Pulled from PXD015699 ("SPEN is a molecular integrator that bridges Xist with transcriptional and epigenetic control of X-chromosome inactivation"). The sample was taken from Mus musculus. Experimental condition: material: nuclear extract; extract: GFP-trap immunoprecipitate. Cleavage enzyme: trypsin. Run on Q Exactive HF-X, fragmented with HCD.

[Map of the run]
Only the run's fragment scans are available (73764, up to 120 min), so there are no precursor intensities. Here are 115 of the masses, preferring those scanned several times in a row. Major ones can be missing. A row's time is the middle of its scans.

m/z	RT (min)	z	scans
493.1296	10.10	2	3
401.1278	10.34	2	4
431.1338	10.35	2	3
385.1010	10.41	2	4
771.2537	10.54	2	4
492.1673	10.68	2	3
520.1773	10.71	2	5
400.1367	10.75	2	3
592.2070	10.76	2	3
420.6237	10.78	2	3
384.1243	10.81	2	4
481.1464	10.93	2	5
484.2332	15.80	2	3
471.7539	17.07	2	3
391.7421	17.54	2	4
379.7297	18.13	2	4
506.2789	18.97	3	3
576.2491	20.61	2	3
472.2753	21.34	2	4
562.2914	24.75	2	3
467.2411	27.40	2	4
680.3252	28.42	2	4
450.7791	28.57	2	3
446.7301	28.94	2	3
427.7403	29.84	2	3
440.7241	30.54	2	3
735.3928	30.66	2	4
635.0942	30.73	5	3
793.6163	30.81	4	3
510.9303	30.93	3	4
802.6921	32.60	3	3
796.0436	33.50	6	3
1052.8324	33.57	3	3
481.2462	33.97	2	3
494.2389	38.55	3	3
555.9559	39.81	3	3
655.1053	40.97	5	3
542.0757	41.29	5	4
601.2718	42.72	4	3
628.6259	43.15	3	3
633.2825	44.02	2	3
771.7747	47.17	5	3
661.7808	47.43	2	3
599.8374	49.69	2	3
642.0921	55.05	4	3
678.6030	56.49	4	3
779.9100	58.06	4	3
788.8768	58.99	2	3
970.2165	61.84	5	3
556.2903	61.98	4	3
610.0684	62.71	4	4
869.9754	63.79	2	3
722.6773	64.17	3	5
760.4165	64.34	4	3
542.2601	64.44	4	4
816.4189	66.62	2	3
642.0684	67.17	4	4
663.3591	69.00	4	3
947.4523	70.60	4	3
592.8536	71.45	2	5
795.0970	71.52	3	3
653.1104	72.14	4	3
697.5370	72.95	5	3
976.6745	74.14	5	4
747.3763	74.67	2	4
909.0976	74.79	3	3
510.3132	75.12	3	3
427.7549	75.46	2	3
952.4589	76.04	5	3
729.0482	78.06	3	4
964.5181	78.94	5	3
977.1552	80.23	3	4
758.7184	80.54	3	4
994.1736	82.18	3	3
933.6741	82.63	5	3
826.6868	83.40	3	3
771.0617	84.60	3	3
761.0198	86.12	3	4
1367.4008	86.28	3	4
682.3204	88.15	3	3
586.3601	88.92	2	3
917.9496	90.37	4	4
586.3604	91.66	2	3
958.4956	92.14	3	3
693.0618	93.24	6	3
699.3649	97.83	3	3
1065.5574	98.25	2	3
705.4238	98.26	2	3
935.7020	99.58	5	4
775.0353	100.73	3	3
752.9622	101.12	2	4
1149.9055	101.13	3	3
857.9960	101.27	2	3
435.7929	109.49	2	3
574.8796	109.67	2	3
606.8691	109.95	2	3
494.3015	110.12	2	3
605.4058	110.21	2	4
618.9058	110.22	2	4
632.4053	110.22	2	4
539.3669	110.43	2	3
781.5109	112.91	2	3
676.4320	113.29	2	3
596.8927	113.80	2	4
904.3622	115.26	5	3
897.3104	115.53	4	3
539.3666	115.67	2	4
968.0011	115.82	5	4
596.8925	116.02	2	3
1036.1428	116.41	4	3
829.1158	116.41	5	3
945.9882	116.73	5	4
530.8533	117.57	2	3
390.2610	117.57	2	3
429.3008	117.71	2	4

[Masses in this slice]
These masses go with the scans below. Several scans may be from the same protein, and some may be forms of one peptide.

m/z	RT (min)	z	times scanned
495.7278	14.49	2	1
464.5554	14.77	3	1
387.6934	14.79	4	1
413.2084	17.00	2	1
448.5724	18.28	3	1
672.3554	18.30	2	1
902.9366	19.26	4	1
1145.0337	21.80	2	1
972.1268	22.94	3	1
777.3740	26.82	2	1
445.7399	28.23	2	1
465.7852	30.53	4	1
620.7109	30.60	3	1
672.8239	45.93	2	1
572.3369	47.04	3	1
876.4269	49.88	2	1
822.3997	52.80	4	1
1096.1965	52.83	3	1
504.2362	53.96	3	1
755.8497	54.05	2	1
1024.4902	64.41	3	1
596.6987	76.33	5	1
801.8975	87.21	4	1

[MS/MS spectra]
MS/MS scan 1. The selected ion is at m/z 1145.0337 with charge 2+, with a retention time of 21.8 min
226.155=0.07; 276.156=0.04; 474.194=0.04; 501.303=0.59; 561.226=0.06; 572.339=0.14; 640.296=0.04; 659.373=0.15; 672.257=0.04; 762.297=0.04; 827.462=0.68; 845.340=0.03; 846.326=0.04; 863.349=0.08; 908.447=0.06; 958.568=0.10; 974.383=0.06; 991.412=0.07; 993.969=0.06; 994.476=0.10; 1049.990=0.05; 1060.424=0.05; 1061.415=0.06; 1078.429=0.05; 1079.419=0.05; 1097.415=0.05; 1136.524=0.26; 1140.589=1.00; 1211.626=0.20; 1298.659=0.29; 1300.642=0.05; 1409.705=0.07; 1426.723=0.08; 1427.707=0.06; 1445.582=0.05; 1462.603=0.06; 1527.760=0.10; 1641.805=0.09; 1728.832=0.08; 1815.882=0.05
Peptide: SSQGNSSNTQSAPSEPASAPKEK
Confidence in the match: 99%
Alternatives: none
Source protein: Protein kinase C binding protein 1 (Zmynd8, Q80Y82)
Annotation: {"276.16": "y2", "501.30": "y4", "572.34": "y5", "659.37": "y6", "827.46": "y8", "1140.59": "y11", "1211.63": "y12", "1298.66": "y13", "1426.72": "y14", "1527.76": "y15", "1641.81": "y16", "1728.83": "y17", "1815.88": "y18", "908.45": "y18++", "993.97": "y20++", "474.19": "b5", "561.23": "b6", "762.30": "b8", "863.35": "b9", "991.41": "b10", "1078.43": "b11", "1462.60": "b15", "845.34": "b9-H2O", "846.33": "b9-NH3", "974.38": "b10-NH3", "1060.42": "b11-H2O", "1061.42": "b11-NH3", "1445.58": "b15-NH3", "1136.52": "parent-NH3++", "226.16": "internal-PK", "994.48": "y20++ iso1"}

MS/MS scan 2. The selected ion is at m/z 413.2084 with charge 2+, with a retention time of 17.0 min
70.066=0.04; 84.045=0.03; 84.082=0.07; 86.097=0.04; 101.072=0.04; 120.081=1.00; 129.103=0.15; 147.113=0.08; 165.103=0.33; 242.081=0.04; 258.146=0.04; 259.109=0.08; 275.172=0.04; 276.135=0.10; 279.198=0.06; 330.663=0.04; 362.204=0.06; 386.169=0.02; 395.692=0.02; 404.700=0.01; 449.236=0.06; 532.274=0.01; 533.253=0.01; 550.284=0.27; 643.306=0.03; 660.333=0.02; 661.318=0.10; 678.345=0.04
Peptide: FQTSSQK
Confidence in the match: 99%
Alternatives: none
Source protein: Protein kinase C binding protein 1 (Zmynd8, Q80Y82)
Annotation: {"147.11": "y1", "275.17": "y2", "362.20": "y3", "449.24": "y4", "550.28": "y5", "678.35": "y6", "276.14": "b2", "129.10": "y1-H2O", "258.15": "y2-NH3", "532.27": "y5-H2O", "533.25": "y5-NH3", "660.33": "y6-H2O", "661.32": "y6-NH3", "259.11": "b2-NH3", "404.70": "parent-NH3++", "84.05": "immonium Q-NH3", "84.08": "immonium K-NH3", "101.07": "immonium Q", "120.08": "immonium F"}

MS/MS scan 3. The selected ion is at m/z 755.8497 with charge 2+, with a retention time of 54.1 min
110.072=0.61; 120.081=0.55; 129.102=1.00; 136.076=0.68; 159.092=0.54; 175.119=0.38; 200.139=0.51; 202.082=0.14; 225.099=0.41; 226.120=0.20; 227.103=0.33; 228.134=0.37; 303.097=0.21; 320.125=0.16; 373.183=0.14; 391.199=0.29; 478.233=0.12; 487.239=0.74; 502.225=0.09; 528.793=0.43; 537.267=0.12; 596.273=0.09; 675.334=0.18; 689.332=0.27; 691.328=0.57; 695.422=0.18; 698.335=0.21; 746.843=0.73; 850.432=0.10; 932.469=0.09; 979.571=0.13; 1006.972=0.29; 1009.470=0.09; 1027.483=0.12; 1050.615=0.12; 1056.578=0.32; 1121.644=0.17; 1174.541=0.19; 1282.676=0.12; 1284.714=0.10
Peptide: ESRESRLDAFWD
Confidence in the match: 99%
Alternatives: none
Source protein: Protein kinase C binding protein 1 (Zmynd8, Q80Y82)
Annotation: {"320.13": "y2", "1009.47": "y8", "691.33": "y11++", "373.18": "b3", "502.23": "b4", "487.24": "b8++", "689.33": "b11++", "478.23": "b8-H2O++", "1027.48": "b9-NH3", "1174.54": "b10-NH3", "746.84": "parent-H2O++", "120.08": "immonium F", "159.09": "immonium W"}

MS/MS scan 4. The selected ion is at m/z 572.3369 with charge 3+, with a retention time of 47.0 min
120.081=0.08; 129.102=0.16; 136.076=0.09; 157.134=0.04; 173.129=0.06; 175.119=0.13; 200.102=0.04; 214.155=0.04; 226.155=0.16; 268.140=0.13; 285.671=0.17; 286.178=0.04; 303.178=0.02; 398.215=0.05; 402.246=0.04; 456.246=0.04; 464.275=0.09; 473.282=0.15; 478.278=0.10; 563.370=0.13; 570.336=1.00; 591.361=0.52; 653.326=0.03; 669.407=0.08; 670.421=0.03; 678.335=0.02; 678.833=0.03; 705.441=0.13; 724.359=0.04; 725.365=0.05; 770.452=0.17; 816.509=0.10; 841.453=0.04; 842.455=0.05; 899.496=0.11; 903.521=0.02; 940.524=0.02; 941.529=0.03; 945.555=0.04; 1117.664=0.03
Peptide: (-17.03)-QRPLLPKETVPAVQR
Confidence in the match: 99%
Alternatives: none
Source protein: Protein kinase C binding protein 1 (Zmynd8, Q80Y82)
Annotation: {"175.12": "y1", "303.18": "y2", "402.25": "y3", "473.28": "y4", "570.34": "y5", "285.67": "y5++", "669.41": "y6", "770.45": "y7", "899.50": "y8", "268.14": "b2", "478.28": "b4", "591.36": "b5", "816.51": "b7", "945.56": "b8", "464.28": "b8-H2O++", "563.37": "a5", "226.16": "internal-PK", "456.25": "internal-PKET"}

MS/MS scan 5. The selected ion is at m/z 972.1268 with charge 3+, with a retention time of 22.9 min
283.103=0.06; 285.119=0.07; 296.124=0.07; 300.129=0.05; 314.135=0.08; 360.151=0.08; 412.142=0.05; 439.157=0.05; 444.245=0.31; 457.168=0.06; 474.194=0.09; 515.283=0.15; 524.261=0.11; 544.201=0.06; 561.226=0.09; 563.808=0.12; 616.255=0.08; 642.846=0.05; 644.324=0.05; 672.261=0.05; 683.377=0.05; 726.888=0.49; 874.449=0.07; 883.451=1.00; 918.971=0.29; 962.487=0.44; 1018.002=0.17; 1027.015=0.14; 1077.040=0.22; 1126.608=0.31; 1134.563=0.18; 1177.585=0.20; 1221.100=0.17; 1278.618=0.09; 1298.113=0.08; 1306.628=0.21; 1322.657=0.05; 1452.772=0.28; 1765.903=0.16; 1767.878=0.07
Relative to scan 1, this peptide measures about 625.31 Da heavier. Recurring here: scan 1's b5 and b6. Shifted by that mass, divided by the ion's charge: that scan's y4 to 1126.61 (y10 here), y8 to 1452.77 (y14 here), y11 to 1765.90 (y17 here), y18++ to 1221.10 (y24++ here), y20++ to 1306.63 (y26++ here).
Peptide: SSQGNSSNTQSAPSEPASAPKEKEAPAEK
Confidence in the match: 99%
Alternatives: none
Source protein: Protein kinase C binding protein 1 (Zmynd8, Q80Y82)
Annotation: {"444.25": "y4", "515.28": "y5", "644.32": "y6", "1126.61": "y10", "563.81": "y10++", "642.85": "y12++", "1452.77": "y14", "726.89": "y14++", "1765.90": "y17", "883.45": "y17++", "918.97": "y18++", "962.49": "y19++", "1077.04": "y21++", "1177.59": "y23++", "1221.10": "y24++", "1306.63": "y26++", "360.15": "b4", "474.19": "b5", "561.23": "b6", "874.45": "y17-H2O++", "1018.00": "y20-NH3++", "1298.11": "y26-NH3++", "285.12": "b3-H2O", "457.17": "b5-NH3", "544.20": "b6-NH3", "296.12": "internal-PSE-H2O", "300.13": "internal-QGN", "314.14": "internal-PSE", "683.38": "internal-PKEKEA"}

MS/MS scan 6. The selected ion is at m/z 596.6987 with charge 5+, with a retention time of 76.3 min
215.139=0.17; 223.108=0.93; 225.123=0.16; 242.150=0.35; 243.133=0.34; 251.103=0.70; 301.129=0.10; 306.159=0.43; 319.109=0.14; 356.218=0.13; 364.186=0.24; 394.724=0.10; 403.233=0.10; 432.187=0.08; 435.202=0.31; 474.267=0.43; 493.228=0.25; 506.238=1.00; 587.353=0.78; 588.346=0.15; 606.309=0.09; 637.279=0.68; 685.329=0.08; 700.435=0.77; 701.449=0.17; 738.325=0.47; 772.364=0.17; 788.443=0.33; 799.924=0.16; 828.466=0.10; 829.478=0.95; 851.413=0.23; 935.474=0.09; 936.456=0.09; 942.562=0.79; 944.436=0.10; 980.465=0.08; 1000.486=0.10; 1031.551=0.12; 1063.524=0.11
Peptide: LQWLHQQELAEMKHNLELTMAEMR
Confidence in the match: 90%
Alternatives: none
Source protein: Protein kinase C binding protein 1 (Zmynd8, Q80Y82)
Annotation: {"306.16": "y2", "435.20": "y3", "506.24": "y4", "637.28": "y5", "738.33": "y6", "851.41": "y7", "242.15": "b2", "1063.52": "b8", "225.12": "b2-NH3", "356.22": "internal-LEL"}

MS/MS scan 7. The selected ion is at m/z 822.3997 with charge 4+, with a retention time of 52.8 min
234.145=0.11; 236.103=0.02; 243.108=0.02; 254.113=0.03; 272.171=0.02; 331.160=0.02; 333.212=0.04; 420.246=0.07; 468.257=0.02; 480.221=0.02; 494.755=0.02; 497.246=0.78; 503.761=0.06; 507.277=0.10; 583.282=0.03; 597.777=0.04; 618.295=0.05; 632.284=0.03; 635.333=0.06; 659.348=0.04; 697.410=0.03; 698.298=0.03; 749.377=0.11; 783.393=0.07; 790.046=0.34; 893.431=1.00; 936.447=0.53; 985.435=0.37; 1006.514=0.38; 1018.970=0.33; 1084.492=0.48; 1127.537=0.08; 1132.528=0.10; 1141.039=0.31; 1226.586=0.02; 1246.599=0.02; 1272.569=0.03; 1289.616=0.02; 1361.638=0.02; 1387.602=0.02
Peptide: SKDSSNSTLDLSGSRETPSSMLLGSNQSSVSK
Confidence in the match: 90%
Alternatives: none
Source protein: Protein kinase C binding protein 1 (Zmynd8, Q80Y82)
Annotation: {"234.15": "y2", "333.21": "y3", "420.25": "y4", "507.28": "y5", "635.33": "y6", "749.38": "y7", "893.43": "y9", "1006.51": "y10", "503.76": "y10++", "331.16": "b3", "618.30": "b12++", "1018.97": "b20++", "1084.49": "b21++", "1141.04": "b22++", "494.76": "y10-H2O++", "1132.53": "b22-NH3++", "243.11": "internal-NQ"}

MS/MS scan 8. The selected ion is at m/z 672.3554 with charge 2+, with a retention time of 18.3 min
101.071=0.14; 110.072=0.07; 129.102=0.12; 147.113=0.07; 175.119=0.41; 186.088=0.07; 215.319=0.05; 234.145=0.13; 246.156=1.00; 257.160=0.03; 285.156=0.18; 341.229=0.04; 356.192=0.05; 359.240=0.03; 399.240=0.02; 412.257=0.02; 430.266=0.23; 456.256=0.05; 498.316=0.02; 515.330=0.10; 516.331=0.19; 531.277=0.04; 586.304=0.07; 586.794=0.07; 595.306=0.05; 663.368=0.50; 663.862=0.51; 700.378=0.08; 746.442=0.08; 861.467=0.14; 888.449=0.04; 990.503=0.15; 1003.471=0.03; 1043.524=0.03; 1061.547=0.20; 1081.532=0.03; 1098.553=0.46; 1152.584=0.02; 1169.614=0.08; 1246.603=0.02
Peptide: ALRDKDGQVDAR
Confidence in the match: 90%
Alternatives: none
Source protein: Protein kinase C binding protein 1 (Zmynd8, Q80Y82)
Annotation: {"175.12": "y1", "246.16": "y2", "888.45": "y8", "1003.47": "y9", "341.23": "b3", "456.26": "b4", "1098.55": "b10", "1081.53": "b10-NH3", "285.16": "internal-GQV", "101.07": "immonium Q"}

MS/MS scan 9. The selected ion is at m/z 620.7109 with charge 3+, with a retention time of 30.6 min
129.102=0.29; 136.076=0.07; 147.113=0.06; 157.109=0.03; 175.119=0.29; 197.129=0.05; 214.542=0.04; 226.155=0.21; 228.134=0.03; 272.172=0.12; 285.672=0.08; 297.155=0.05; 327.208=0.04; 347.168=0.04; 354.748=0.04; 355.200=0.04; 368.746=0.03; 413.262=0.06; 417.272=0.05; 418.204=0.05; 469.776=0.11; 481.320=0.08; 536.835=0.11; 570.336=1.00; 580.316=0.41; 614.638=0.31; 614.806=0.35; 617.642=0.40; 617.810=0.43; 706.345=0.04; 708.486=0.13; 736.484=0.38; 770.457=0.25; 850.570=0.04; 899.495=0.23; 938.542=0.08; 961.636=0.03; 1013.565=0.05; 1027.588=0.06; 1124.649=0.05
Relative to scan 4, the neutral mass is about 145.12 Da heavier. The peaks in common include scan 4's y1, y5, y5++, y7 and y8. Moved by the same mass: that scan's b2 to 413.26 (b3 here), b5 to 736.48 (b6 here), b7 to 961.64 (b8 here).
Peptide: KQRPLLPKETVPAVQR
Confidence in the match: 90%
Alternatives: none
Source protein: Protein kinase C binding protein 1 (Zmynd8, Q80Y82)
Annotation: {"175.12": "y1", "570.34": "y5", "285.67": "y5++", "770.46": "y7", "899.50": "y8", "1027.59": "y9", "1124.65": "y10", "413.26": "b3", "736.48": "b6", "368.75": "b6++", "417.27": "b7++", "961.64": "b8", "481.32": "b8++", "157.11": "y1-H2O", "536.84": "b9-H2O++", "708.49": "a6", "197.13": "internal-VP", "226.16": "internal-PK", "228.13": "internal-VQ", "355.20": "internal-PKE"}

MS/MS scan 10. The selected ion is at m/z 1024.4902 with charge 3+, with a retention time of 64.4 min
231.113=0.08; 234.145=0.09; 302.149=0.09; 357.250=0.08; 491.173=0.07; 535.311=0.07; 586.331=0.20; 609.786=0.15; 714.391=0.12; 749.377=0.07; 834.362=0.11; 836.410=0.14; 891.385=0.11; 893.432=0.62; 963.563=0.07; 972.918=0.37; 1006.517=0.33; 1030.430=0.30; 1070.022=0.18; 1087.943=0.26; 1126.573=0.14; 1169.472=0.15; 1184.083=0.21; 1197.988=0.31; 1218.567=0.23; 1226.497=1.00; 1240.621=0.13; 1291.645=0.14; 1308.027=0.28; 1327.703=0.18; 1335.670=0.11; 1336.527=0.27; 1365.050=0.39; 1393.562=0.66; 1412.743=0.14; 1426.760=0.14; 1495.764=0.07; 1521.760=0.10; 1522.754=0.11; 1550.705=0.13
Against scan 7, this peptide measures about 215.12 Da lighter. Shared peaks include scan 7's y2, y7, y9 and y10.
Peptide: DSSNSTLDLSGSRETPSSMLLGSNQSSVSK
Confidence in the match: 90%
Alternatives: none
Source protein: Protein kinase C binding protein 1 (Zmynd8, Q80Y82)
Annotation: {"234.15": "y2", "749.38": "y7", "836.41": "y8", "893.43": "y9", "1006.52": "y10", "1521.76": "y15", "1070.02": "y21++", "1126.57": "y22++", "1184.08": "y23++", "1240.62": "y24++", "491.17": "b5", "1550.71": "b15", "1522.75": "y15 iso1"}

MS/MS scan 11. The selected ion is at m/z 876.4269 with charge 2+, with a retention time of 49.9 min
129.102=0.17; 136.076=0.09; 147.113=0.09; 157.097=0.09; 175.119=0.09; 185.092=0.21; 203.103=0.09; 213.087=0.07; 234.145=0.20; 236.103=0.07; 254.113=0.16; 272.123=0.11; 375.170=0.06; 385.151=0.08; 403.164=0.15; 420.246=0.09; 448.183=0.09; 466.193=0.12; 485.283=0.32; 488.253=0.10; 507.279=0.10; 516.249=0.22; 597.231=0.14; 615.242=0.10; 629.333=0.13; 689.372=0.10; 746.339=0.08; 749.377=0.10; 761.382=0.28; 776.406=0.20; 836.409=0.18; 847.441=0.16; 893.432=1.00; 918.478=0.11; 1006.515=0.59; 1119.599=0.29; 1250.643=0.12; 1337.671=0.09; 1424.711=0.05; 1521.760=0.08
Relative to scan 10, this peptide measures about 1319.61 Da lighter. Shared peaks include scan 10's y2, y7, y8, y9, y10 and y15.
Peptide: ETPSSMLLGSNQSSVSK
Confidence in the match: 99%
Alternatives: none
Source protein: Protein kinase C binding protein 1 (Zmynd8, Q80Y82)
Annotation: {"147.11": "y1", "234.15": "y2", "420.25": "y4", "507.28": "y5", "749.38": "y7", "836.41": "y8", "893.43": "y9", "1006.52": "y10", "1119.60": "y11", "1250.64": "y12", "1337.67": "y13", "1424.71": "y14", "1521.76": "y15", "761.38": "y15++", "746.34": "b7", "129.10": "y1-H2O", "213.09": "b2-H2O", "615.24": "b6-H2O", "203.10": "a2", "157.10": "internal-PS-CO", "185.09": "internal-PS", "254.11": "internal-PSS-H2O", "272.12": "internal-PSS", "403.16": "internal-PSSM", "516.25": "internal-PSSML", "629.33": "internal-PSSMLL"}

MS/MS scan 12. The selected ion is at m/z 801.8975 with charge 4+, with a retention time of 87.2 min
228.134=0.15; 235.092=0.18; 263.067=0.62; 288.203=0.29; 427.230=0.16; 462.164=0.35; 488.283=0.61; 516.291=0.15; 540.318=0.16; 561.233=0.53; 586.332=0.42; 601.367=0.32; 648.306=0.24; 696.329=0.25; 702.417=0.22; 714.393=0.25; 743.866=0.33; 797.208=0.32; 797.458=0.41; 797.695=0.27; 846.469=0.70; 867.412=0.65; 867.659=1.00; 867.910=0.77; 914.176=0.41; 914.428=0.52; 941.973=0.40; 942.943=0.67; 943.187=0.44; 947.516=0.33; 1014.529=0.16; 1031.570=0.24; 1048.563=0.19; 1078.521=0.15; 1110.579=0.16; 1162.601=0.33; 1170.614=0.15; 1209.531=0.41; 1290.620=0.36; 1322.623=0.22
Peptide: MMDAIKGTMTEIYNDLSKNTTGSTIAEIR
Confidence in the match: 90%
Alternatives: none
Source protein: Protein kinase C binding protein 1 (Zmynd8, Q80Y82)
Annotation: {"288.20": "y2", "488.28": "y4", "601.37": "y5", "702.42": "y6", "846.47": "y8", "947.52": "y9", "1048.56": "y10", "1162.60": "y11", "941.97": "y17++", "1209.53": "b11", "1322.62": "b12", "914.43": "b16++", "235.09": "a2"}

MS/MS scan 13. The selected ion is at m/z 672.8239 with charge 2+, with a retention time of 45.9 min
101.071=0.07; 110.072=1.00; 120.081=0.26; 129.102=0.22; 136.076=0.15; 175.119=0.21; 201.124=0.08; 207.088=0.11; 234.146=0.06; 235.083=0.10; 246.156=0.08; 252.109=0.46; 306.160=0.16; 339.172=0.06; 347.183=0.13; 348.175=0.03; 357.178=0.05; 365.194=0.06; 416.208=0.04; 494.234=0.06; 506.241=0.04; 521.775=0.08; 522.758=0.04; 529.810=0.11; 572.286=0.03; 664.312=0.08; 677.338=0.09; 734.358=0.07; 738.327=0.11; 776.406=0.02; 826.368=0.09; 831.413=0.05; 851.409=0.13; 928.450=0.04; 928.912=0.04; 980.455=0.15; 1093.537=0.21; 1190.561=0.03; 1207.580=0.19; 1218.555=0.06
Against scan 6, this peptide measures about 1634.82 Da lighter. Shared peaks include scan 6's y2, y4, y6 and y7.
Peptide: HNLELTMAEMR
Confidence in the match: 99%
Alternatives: none
Source protein: Protein kinase C binding protein 1 (Zmynd8, Q80Y82)
Annotation: {"175.12": "y1", "306.16": "y2", "506.24": "y4", "738.33": "y6", "851.41": "y7", "980.46": "y8", "1093.54": "y9", "1207.58": "y10", "252.11": "b2", "365.19": "b3", "494.23": "b4", "1190.56": "y10-NH3", "235.08": "b2-NH3", "347.18": "b3-H2O", "664.31": "parent-NH3++", "357.18": "internal-NLE", "110.07": "immonium H"}

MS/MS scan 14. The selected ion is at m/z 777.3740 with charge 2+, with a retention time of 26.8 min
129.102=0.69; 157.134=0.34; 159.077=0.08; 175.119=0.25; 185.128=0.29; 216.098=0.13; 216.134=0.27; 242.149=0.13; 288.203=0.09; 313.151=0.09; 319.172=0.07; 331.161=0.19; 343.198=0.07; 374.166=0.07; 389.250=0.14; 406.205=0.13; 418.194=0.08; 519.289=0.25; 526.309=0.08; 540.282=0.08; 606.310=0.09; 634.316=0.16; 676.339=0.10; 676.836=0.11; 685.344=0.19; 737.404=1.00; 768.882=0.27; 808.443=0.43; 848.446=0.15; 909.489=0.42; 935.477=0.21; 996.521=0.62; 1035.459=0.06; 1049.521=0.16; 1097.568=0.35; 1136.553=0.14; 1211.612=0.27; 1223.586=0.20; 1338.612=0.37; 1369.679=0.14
Peptide: SKDSSNSTLDLSGSR
Confidence in the match: 99%
Alternatives: none
Source protein: Protein kinase C binding protein 1 (Zmynd8, Q80Y82)
Annotation: {"175.12": "y1", "319.17": "y3", "406.21": "y4", "519.29": "y5", "634.32": "y6", "848.45": "y8", "935.48": "y9", "1049.52": "y10", "1136.55": "y11", "1223.59": "y12", "1338.61": "y13", "216.13": "b2", "331.16": "b3", "418.19": "b4", "1035.46": "b10", "313.15": "b3-H2O"}

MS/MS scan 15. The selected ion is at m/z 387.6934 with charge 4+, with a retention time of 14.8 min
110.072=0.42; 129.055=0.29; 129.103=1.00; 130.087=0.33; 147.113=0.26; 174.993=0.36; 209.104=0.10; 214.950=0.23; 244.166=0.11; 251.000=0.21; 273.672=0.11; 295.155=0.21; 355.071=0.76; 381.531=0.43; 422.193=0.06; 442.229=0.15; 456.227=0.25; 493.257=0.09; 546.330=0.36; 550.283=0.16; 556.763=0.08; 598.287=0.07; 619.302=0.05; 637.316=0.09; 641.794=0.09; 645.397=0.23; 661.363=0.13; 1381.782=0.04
Peptide: RASSRSEHSGGTSTK
Confidence in the match: 90%
Alternatives: none
Source protein: Protein kinase C binding protein 1 (Zmynd8, Q80Y82)
Annotation: {"147.11": "y1", "493.26": "y5", "550.28": "y6", "637.32": "y7", "456.23": "b8++", "556.76": "b11++", "129.10": "y1-H2O", "130.09": "y1-NH3", "619.30": "y7-H2O", "598.29": "b12-H2O++", "641.79": "b13-H2O++", "110.07": "immonium H"}

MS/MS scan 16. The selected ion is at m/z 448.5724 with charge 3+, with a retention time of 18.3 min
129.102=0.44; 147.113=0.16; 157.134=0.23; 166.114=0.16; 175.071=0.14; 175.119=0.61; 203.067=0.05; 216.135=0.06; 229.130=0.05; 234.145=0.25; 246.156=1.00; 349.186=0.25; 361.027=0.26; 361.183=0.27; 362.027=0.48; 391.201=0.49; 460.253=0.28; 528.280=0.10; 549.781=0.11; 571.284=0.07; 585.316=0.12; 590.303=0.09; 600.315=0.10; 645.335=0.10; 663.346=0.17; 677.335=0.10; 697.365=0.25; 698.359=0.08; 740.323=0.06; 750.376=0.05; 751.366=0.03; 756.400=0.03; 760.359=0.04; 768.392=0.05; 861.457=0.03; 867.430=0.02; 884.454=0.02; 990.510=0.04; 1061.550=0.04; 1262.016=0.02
Peptide: ALRDKDGQVDAR
Confidence in the match: 99%
Alternatives: none
Source protein: Protein kinase C binding protein 1 (Zmynd8, Q80Y82)
Annotation: {"175.12": "y1", "246.16": "y2", "361.18": "y3", "460.25": "y4", "645.34": "y6", "760.36": "y7", "756.40": "b7", "884.45": "b8", "549.78": "b10++", "229.13": "y2-NH3", "571.28": "y5-NH3", "867.43": "b8-NH3", "157.13": "a2"}

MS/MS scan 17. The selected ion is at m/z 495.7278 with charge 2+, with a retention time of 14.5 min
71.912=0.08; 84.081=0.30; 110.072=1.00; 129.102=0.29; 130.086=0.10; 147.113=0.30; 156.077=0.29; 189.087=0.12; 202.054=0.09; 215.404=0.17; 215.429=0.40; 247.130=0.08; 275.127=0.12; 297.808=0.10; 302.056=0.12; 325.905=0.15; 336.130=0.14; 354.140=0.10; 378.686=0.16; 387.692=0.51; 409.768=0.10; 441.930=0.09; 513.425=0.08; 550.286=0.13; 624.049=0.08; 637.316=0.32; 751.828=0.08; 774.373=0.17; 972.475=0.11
Compared with scan 15, the neutral mass is about 557.30 Da lighter. The peaks in common include that scan's y1, y6 and y7.
Peptide: SEHSGGTSTK
Confidence in the match: 99%
Alternatives: none
Source protein: Protein kinase C binding protein 1 (Zmynd8, Q80Y82)
Annotation: {"147.11": "y1", "247.13": "y5++", "550.29": "y6", "637.32": "y7", "774.37": "y8", "387.69": "y8++", "354.14": "b3", "129.10": "y1-H2O", "130.09": "y1-NH3", "378.69": "y8-H2O++", "336.13": "b3-H2O", "189.09": "a2", "84.08": "immonium K-NH3", "110.07": "immonium H"}

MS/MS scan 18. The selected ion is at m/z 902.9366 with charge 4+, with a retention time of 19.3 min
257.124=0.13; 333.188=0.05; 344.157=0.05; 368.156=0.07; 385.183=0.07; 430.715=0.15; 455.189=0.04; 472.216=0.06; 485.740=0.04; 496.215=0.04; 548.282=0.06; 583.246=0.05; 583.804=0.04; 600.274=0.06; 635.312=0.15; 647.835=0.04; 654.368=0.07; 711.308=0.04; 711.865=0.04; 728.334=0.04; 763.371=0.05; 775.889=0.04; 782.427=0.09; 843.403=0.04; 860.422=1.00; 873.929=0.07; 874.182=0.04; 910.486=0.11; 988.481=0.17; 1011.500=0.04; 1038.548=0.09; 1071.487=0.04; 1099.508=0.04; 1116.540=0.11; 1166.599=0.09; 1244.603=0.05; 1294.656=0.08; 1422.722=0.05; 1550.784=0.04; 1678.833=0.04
Peptide: IQRQQQQQQQQQQSQQQSQQQQPQSSQGTR
Confidence in the match: 99%
Alternatives: none
Source protein: Protein kinase C binding protein 1 (Zmynd8, Q80Y82)
Annotation: {"333.19": "y3", "548.28": "y5", "635.31": "y6", "763.37": "y7", "860.42": "y8", "430.72": "y8++", "988.48": "y9", "1116.54": "y10", "1244.60": "y11", "654.37": "b5", "782.43": "b6", "910.49": "b7", "1038.55": "b8", "1166.60": "b9", "583.80": "b9++", "1294.66": "b10", "647.84": "b10++", "1422.72": "b11", "711.87": "b11++", "1550.78": "b12", "775.89": "b12++", "1678.83": "b13", "1011.50": "b16++", "843.40": "y8-NH3", "485.74": "y9-H2O++", "1099.51": "y10-NH3", "257.12": "internal-QQ", "344.16": "internal-QQS", "385.18": "internal-QQQ", "472.22": "internal-QQQS"}

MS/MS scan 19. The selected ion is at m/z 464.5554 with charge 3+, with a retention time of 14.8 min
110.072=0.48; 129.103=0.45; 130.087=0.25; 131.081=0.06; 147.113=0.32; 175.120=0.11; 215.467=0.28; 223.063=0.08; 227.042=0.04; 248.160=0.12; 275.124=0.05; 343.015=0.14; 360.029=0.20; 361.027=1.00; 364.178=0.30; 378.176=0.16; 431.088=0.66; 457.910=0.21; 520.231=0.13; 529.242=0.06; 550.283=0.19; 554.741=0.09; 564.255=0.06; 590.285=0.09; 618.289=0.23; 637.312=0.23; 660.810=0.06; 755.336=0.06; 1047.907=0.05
Against scan 15, this peptide measures about 156.10 Da lighter. Shared peaks include that scan's y1, y6 and y7. Shifted by that mass, divided by the ion's charge: that scan's b8++ to 378.18 (b7++ here).
Peptide: ASSRSEHSGGTSTK
Confidence in the match: 99%
Alternatives: none
Source protein: Protein kinase C binding protein 1 (Zmynd8, Q80Y82)
Annotation: {"147.11": "y1", "248.16": "y2", "550.28": "y6", "637.31": "y7", "660.81": "y13++", "618.29": "b6", "755.34": "b7", "378.18": "b7++", "529.24": "b11++", "129.10": "y1-H2O", "130.09": "y1-NH3", "520.23": "b11-H2O++", "131.08": "a2", "590.29": "a6", "110.07": "immonium H"}

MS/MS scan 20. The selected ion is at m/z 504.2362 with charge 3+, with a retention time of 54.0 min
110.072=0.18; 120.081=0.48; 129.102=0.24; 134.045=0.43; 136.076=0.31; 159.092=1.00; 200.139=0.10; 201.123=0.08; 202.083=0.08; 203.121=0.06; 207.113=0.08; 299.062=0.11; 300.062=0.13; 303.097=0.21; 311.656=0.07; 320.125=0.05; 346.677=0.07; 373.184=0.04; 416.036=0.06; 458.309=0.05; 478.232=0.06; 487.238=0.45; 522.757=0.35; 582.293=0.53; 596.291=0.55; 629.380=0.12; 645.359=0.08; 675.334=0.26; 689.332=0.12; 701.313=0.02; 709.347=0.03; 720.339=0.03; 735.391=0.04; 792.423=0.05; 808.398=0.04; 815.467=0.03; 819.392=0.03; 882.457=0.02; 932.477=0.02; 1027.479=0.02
Same neutral mass as scan 3, at another charge and at about the same time. Recurring here: scan 3's b3, b8++, b11++ and y2.
Peptide: ESRESRLDAFWD
Confidence in the match: 90%
Alternatives: none
Source protein: Protein kinase C binding protein 1 (Zmynd8, Q80Y82)
Annotation: {"134.05": "y1", "320.13": "y2", "373.18": "b3", "487.24": "b8++", "522.76": "b9++", "596.29": "b10++", "689.33": "b11++", "478.23": "b8-H2O++", "1027.48": "b9-NH3", "120.08": "immonium F", "159.09": "immonium W"}

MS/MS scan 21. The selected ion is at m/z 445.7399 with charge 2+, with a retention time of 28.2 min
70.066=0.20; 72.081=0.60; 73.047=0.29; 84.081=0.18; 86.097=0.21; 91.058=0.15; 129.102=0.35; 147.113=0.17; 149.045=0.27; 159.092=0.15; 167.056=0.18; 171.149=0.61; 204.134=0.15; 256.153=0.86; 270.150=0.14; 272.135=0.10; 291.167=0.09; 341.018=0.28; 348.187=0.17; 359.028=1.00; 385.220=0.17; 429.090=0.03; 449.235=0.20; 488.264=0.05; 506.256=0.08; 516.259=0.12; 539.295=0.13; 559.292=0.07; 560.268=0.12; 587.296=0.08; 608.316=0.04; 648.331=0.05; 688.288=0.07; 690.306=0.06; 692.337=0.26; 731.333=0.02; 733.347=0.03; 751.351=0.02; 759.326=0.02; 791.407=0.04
Peptide: VVWNASSK
Confidence in the match: 50%
Alternatives: DRLNTGSK (confidence 45%)
Source protein: Protein kinase C binding protein 1 (Zmynd8, Q80Y82), if the peptide is right
Annotation (best match): {"147.11": "y1", "506.26": "y5", "692.34": "y6", "791.41": "y7", "385.22": "b3", "129.10": "y1-H2O", "171.15": "a2", "72.08": "immonium V", "84.08": "immonium K-NH3", "159.09": "immonium W"}

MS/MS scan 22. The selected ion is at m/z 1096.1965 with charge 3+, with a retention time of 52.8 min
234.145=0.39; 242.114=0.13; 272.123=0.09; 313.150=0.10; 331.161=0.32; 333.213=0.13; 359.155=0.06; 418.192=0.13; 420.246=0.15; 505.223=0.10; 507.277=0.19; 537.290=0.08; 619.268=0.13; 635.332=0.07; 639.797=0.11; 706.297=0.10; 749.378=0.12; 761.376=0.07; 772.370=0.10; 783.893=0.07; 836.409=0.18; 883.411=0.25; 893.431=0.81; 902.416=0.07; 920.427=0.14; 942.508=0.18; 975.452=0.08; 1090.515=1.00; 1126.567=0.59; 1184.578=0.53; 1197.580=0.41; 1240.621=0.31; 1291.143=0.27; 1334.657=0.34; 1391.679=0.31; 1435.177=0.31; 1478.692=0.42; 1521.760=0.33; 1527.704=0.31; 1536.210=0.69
Same neutral mass as scan 7, in a different charge state and at about the same time. The peaks in common include that scan's b3, y2, y3, y4, y5, y6, y7 and y9.
Peptide: SKDSSNSTLDLSGSRETPSSMLLGSNQSSVSK
Confidence in the match: 99%
Alternatives: none
Source protein: Protein kinase C binding protein 1 (Zmynd8, Q80Y82)
Annotation: {"234.15": "y2", "333.21": "y3", "420.25": "y4", "507.28": "y5", "635.33": "y6", "749.38": "y7", "836.41": "y8", "893.43": "y9", "1521.76": "y15", "761.38": "y15++", "1126.57": "y22++", "1240.62": "y24++", "1291.14": "y25++", "1334.66": "y26++", "1391.68": "y27++", "1435.18": "y28++", "1478.69": "y29++", "1536.21": "y30++", "331.16": "b3", "418.19": "b4", "505.22": "b5", "619.27": "b6", "706.30": "b7", "920.43": "b9", "883.41": "b17++", "975.45": "b19++", "1197.58": "b23++", "1527.70": "y30-NH3++", "313.15": "b3-H2O", "902.42": "b9-H2O", "1090.52": "parent-NH3+++", "272.12": "internal-PSS"}

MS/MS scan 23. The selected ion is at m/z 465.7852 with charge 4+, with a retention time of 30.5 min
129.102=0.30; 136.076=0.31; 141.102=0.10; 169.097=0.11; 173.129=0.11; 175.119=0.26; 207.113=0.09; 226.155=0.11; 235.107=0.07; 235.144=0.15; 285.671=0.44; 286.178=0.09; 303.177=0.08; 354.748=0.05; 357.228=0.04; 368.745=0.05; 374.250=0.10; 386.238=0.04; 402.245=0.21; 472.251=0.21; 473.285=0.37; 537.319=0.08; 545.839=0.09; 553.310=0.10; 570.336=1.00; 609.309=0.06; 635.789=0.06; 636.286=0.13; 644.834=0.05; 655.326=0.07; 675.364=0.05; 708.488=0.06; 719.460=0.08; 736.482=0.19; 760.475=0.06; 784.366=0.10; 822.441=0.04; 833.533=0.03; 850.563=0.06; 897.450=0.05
Same neutral mass as scan 9, in a different charge state and at about the same time. The peaks in common include that scan's b6, b6++, y1, y5 and y5++.
Peptide: KQRPLLPKETVPAVQR
Confidence in the match: 99%
Alternatives: none
Source protein: Protein kinase C binding protein 1 (Zmynd8, Q80Y82)
Annotation: {"175.12": "y1", "303.18": "y2", "402.25": "y3", "473.29": "y4", "570.34": "y5", "285.67": "y5++", "736.48": "b6", "368.75": "b6++", "833.53": "b7", "545.84": "b9++", "553.31": "y5-NH3", "719.46": "b6-NH3", "708.49": "a6", "141.10": "internal-PA-CO", "169.10": "internal-PA", "226.16": "internal-PK"}

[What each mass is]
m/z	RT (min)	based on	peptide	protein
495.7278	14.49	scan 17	SEHSGGTSTK	Zmynd8
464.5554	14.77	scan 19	ASSRSEHSGGTSTK	Zmynd8
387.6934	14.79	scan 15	RASSRSEHSGGTSTK	Zmynd8
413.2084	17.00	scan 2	FQTSSQK	Zmynd8
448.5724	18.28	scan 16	ALRDKDGQVDAR	Zmynd8
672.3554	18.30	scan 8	ALRDKDGQVDAR	Zmynd8
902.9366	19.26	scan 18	IQRQQQQQQQQQQSQQQSQQQQPQSSQGTR	Zmynd8
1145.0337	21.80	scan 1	SSQGNSSNTQSAPSEPASAPKEK	Zmynd8
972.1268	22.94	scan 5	SSQGNSSNTQSAPSEPASAPKEKEAPAEK	Zmynd8
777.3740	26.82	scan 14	SKDSSNSTLDLSGSR	Zmynd8
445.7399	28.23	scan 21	VVWNASSK (only a guess)	Zmynd8, if the peptide is right
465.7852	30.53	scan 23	KQRPLLPKETVPAVQR	Zmynd8
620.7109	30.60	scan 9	KQRPLLPKETVPAVQR	Zmynd8
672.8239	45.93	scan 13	HNLELTMAEMR	Zmynd8
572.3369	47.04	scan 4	(-17.03)-QRPLLPKETVPAVQR	Zmynd8
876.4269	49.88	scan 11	ETPSSMLLGSNQSSVSK	Zmynd8
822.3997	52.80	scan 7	SKDSSNSTLDLSGSRETPSSMLLGSNQSSVSK	Zmynd8
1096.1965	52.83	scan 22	SKDSSNSTLDLSGSRETPSSMLLGSNQSSVSK	Zmynd8
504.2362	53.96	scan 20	ESRESRLDAFWD	Zmynd8
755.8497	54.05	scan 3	ESRESRLDAFWD	Zmynd8
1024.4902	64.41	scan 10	DSSNSTLDLSGSRETPSSMLLGSNQSSVSK	Zmynd8
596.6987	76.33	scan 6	LQWLHQQELAEMKHNLELTMAEMR	Zmynd8
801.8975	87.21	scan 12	MMDAIKGTMTEIYNDLSKNTTGSTIAEIR	Zmynd8

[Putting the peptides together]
- Scans 1, 2, 3, 4, 5, 6, 7, 8, 9, 10, 11, 12, 13, 14, 15, 16, 17, 18, 19, 20, 22 and 23: 18 peptides of Protein kinase C binding protein 1 (Zmynd8, Q80Y82). These scans cover residues 319-330, 831-846, 855-861, 867-896, 969-997, 1006-1029, 1121-1181, 1224-1238 and 1244-1255 of its 1255 residues. Scan 21 may belong here too.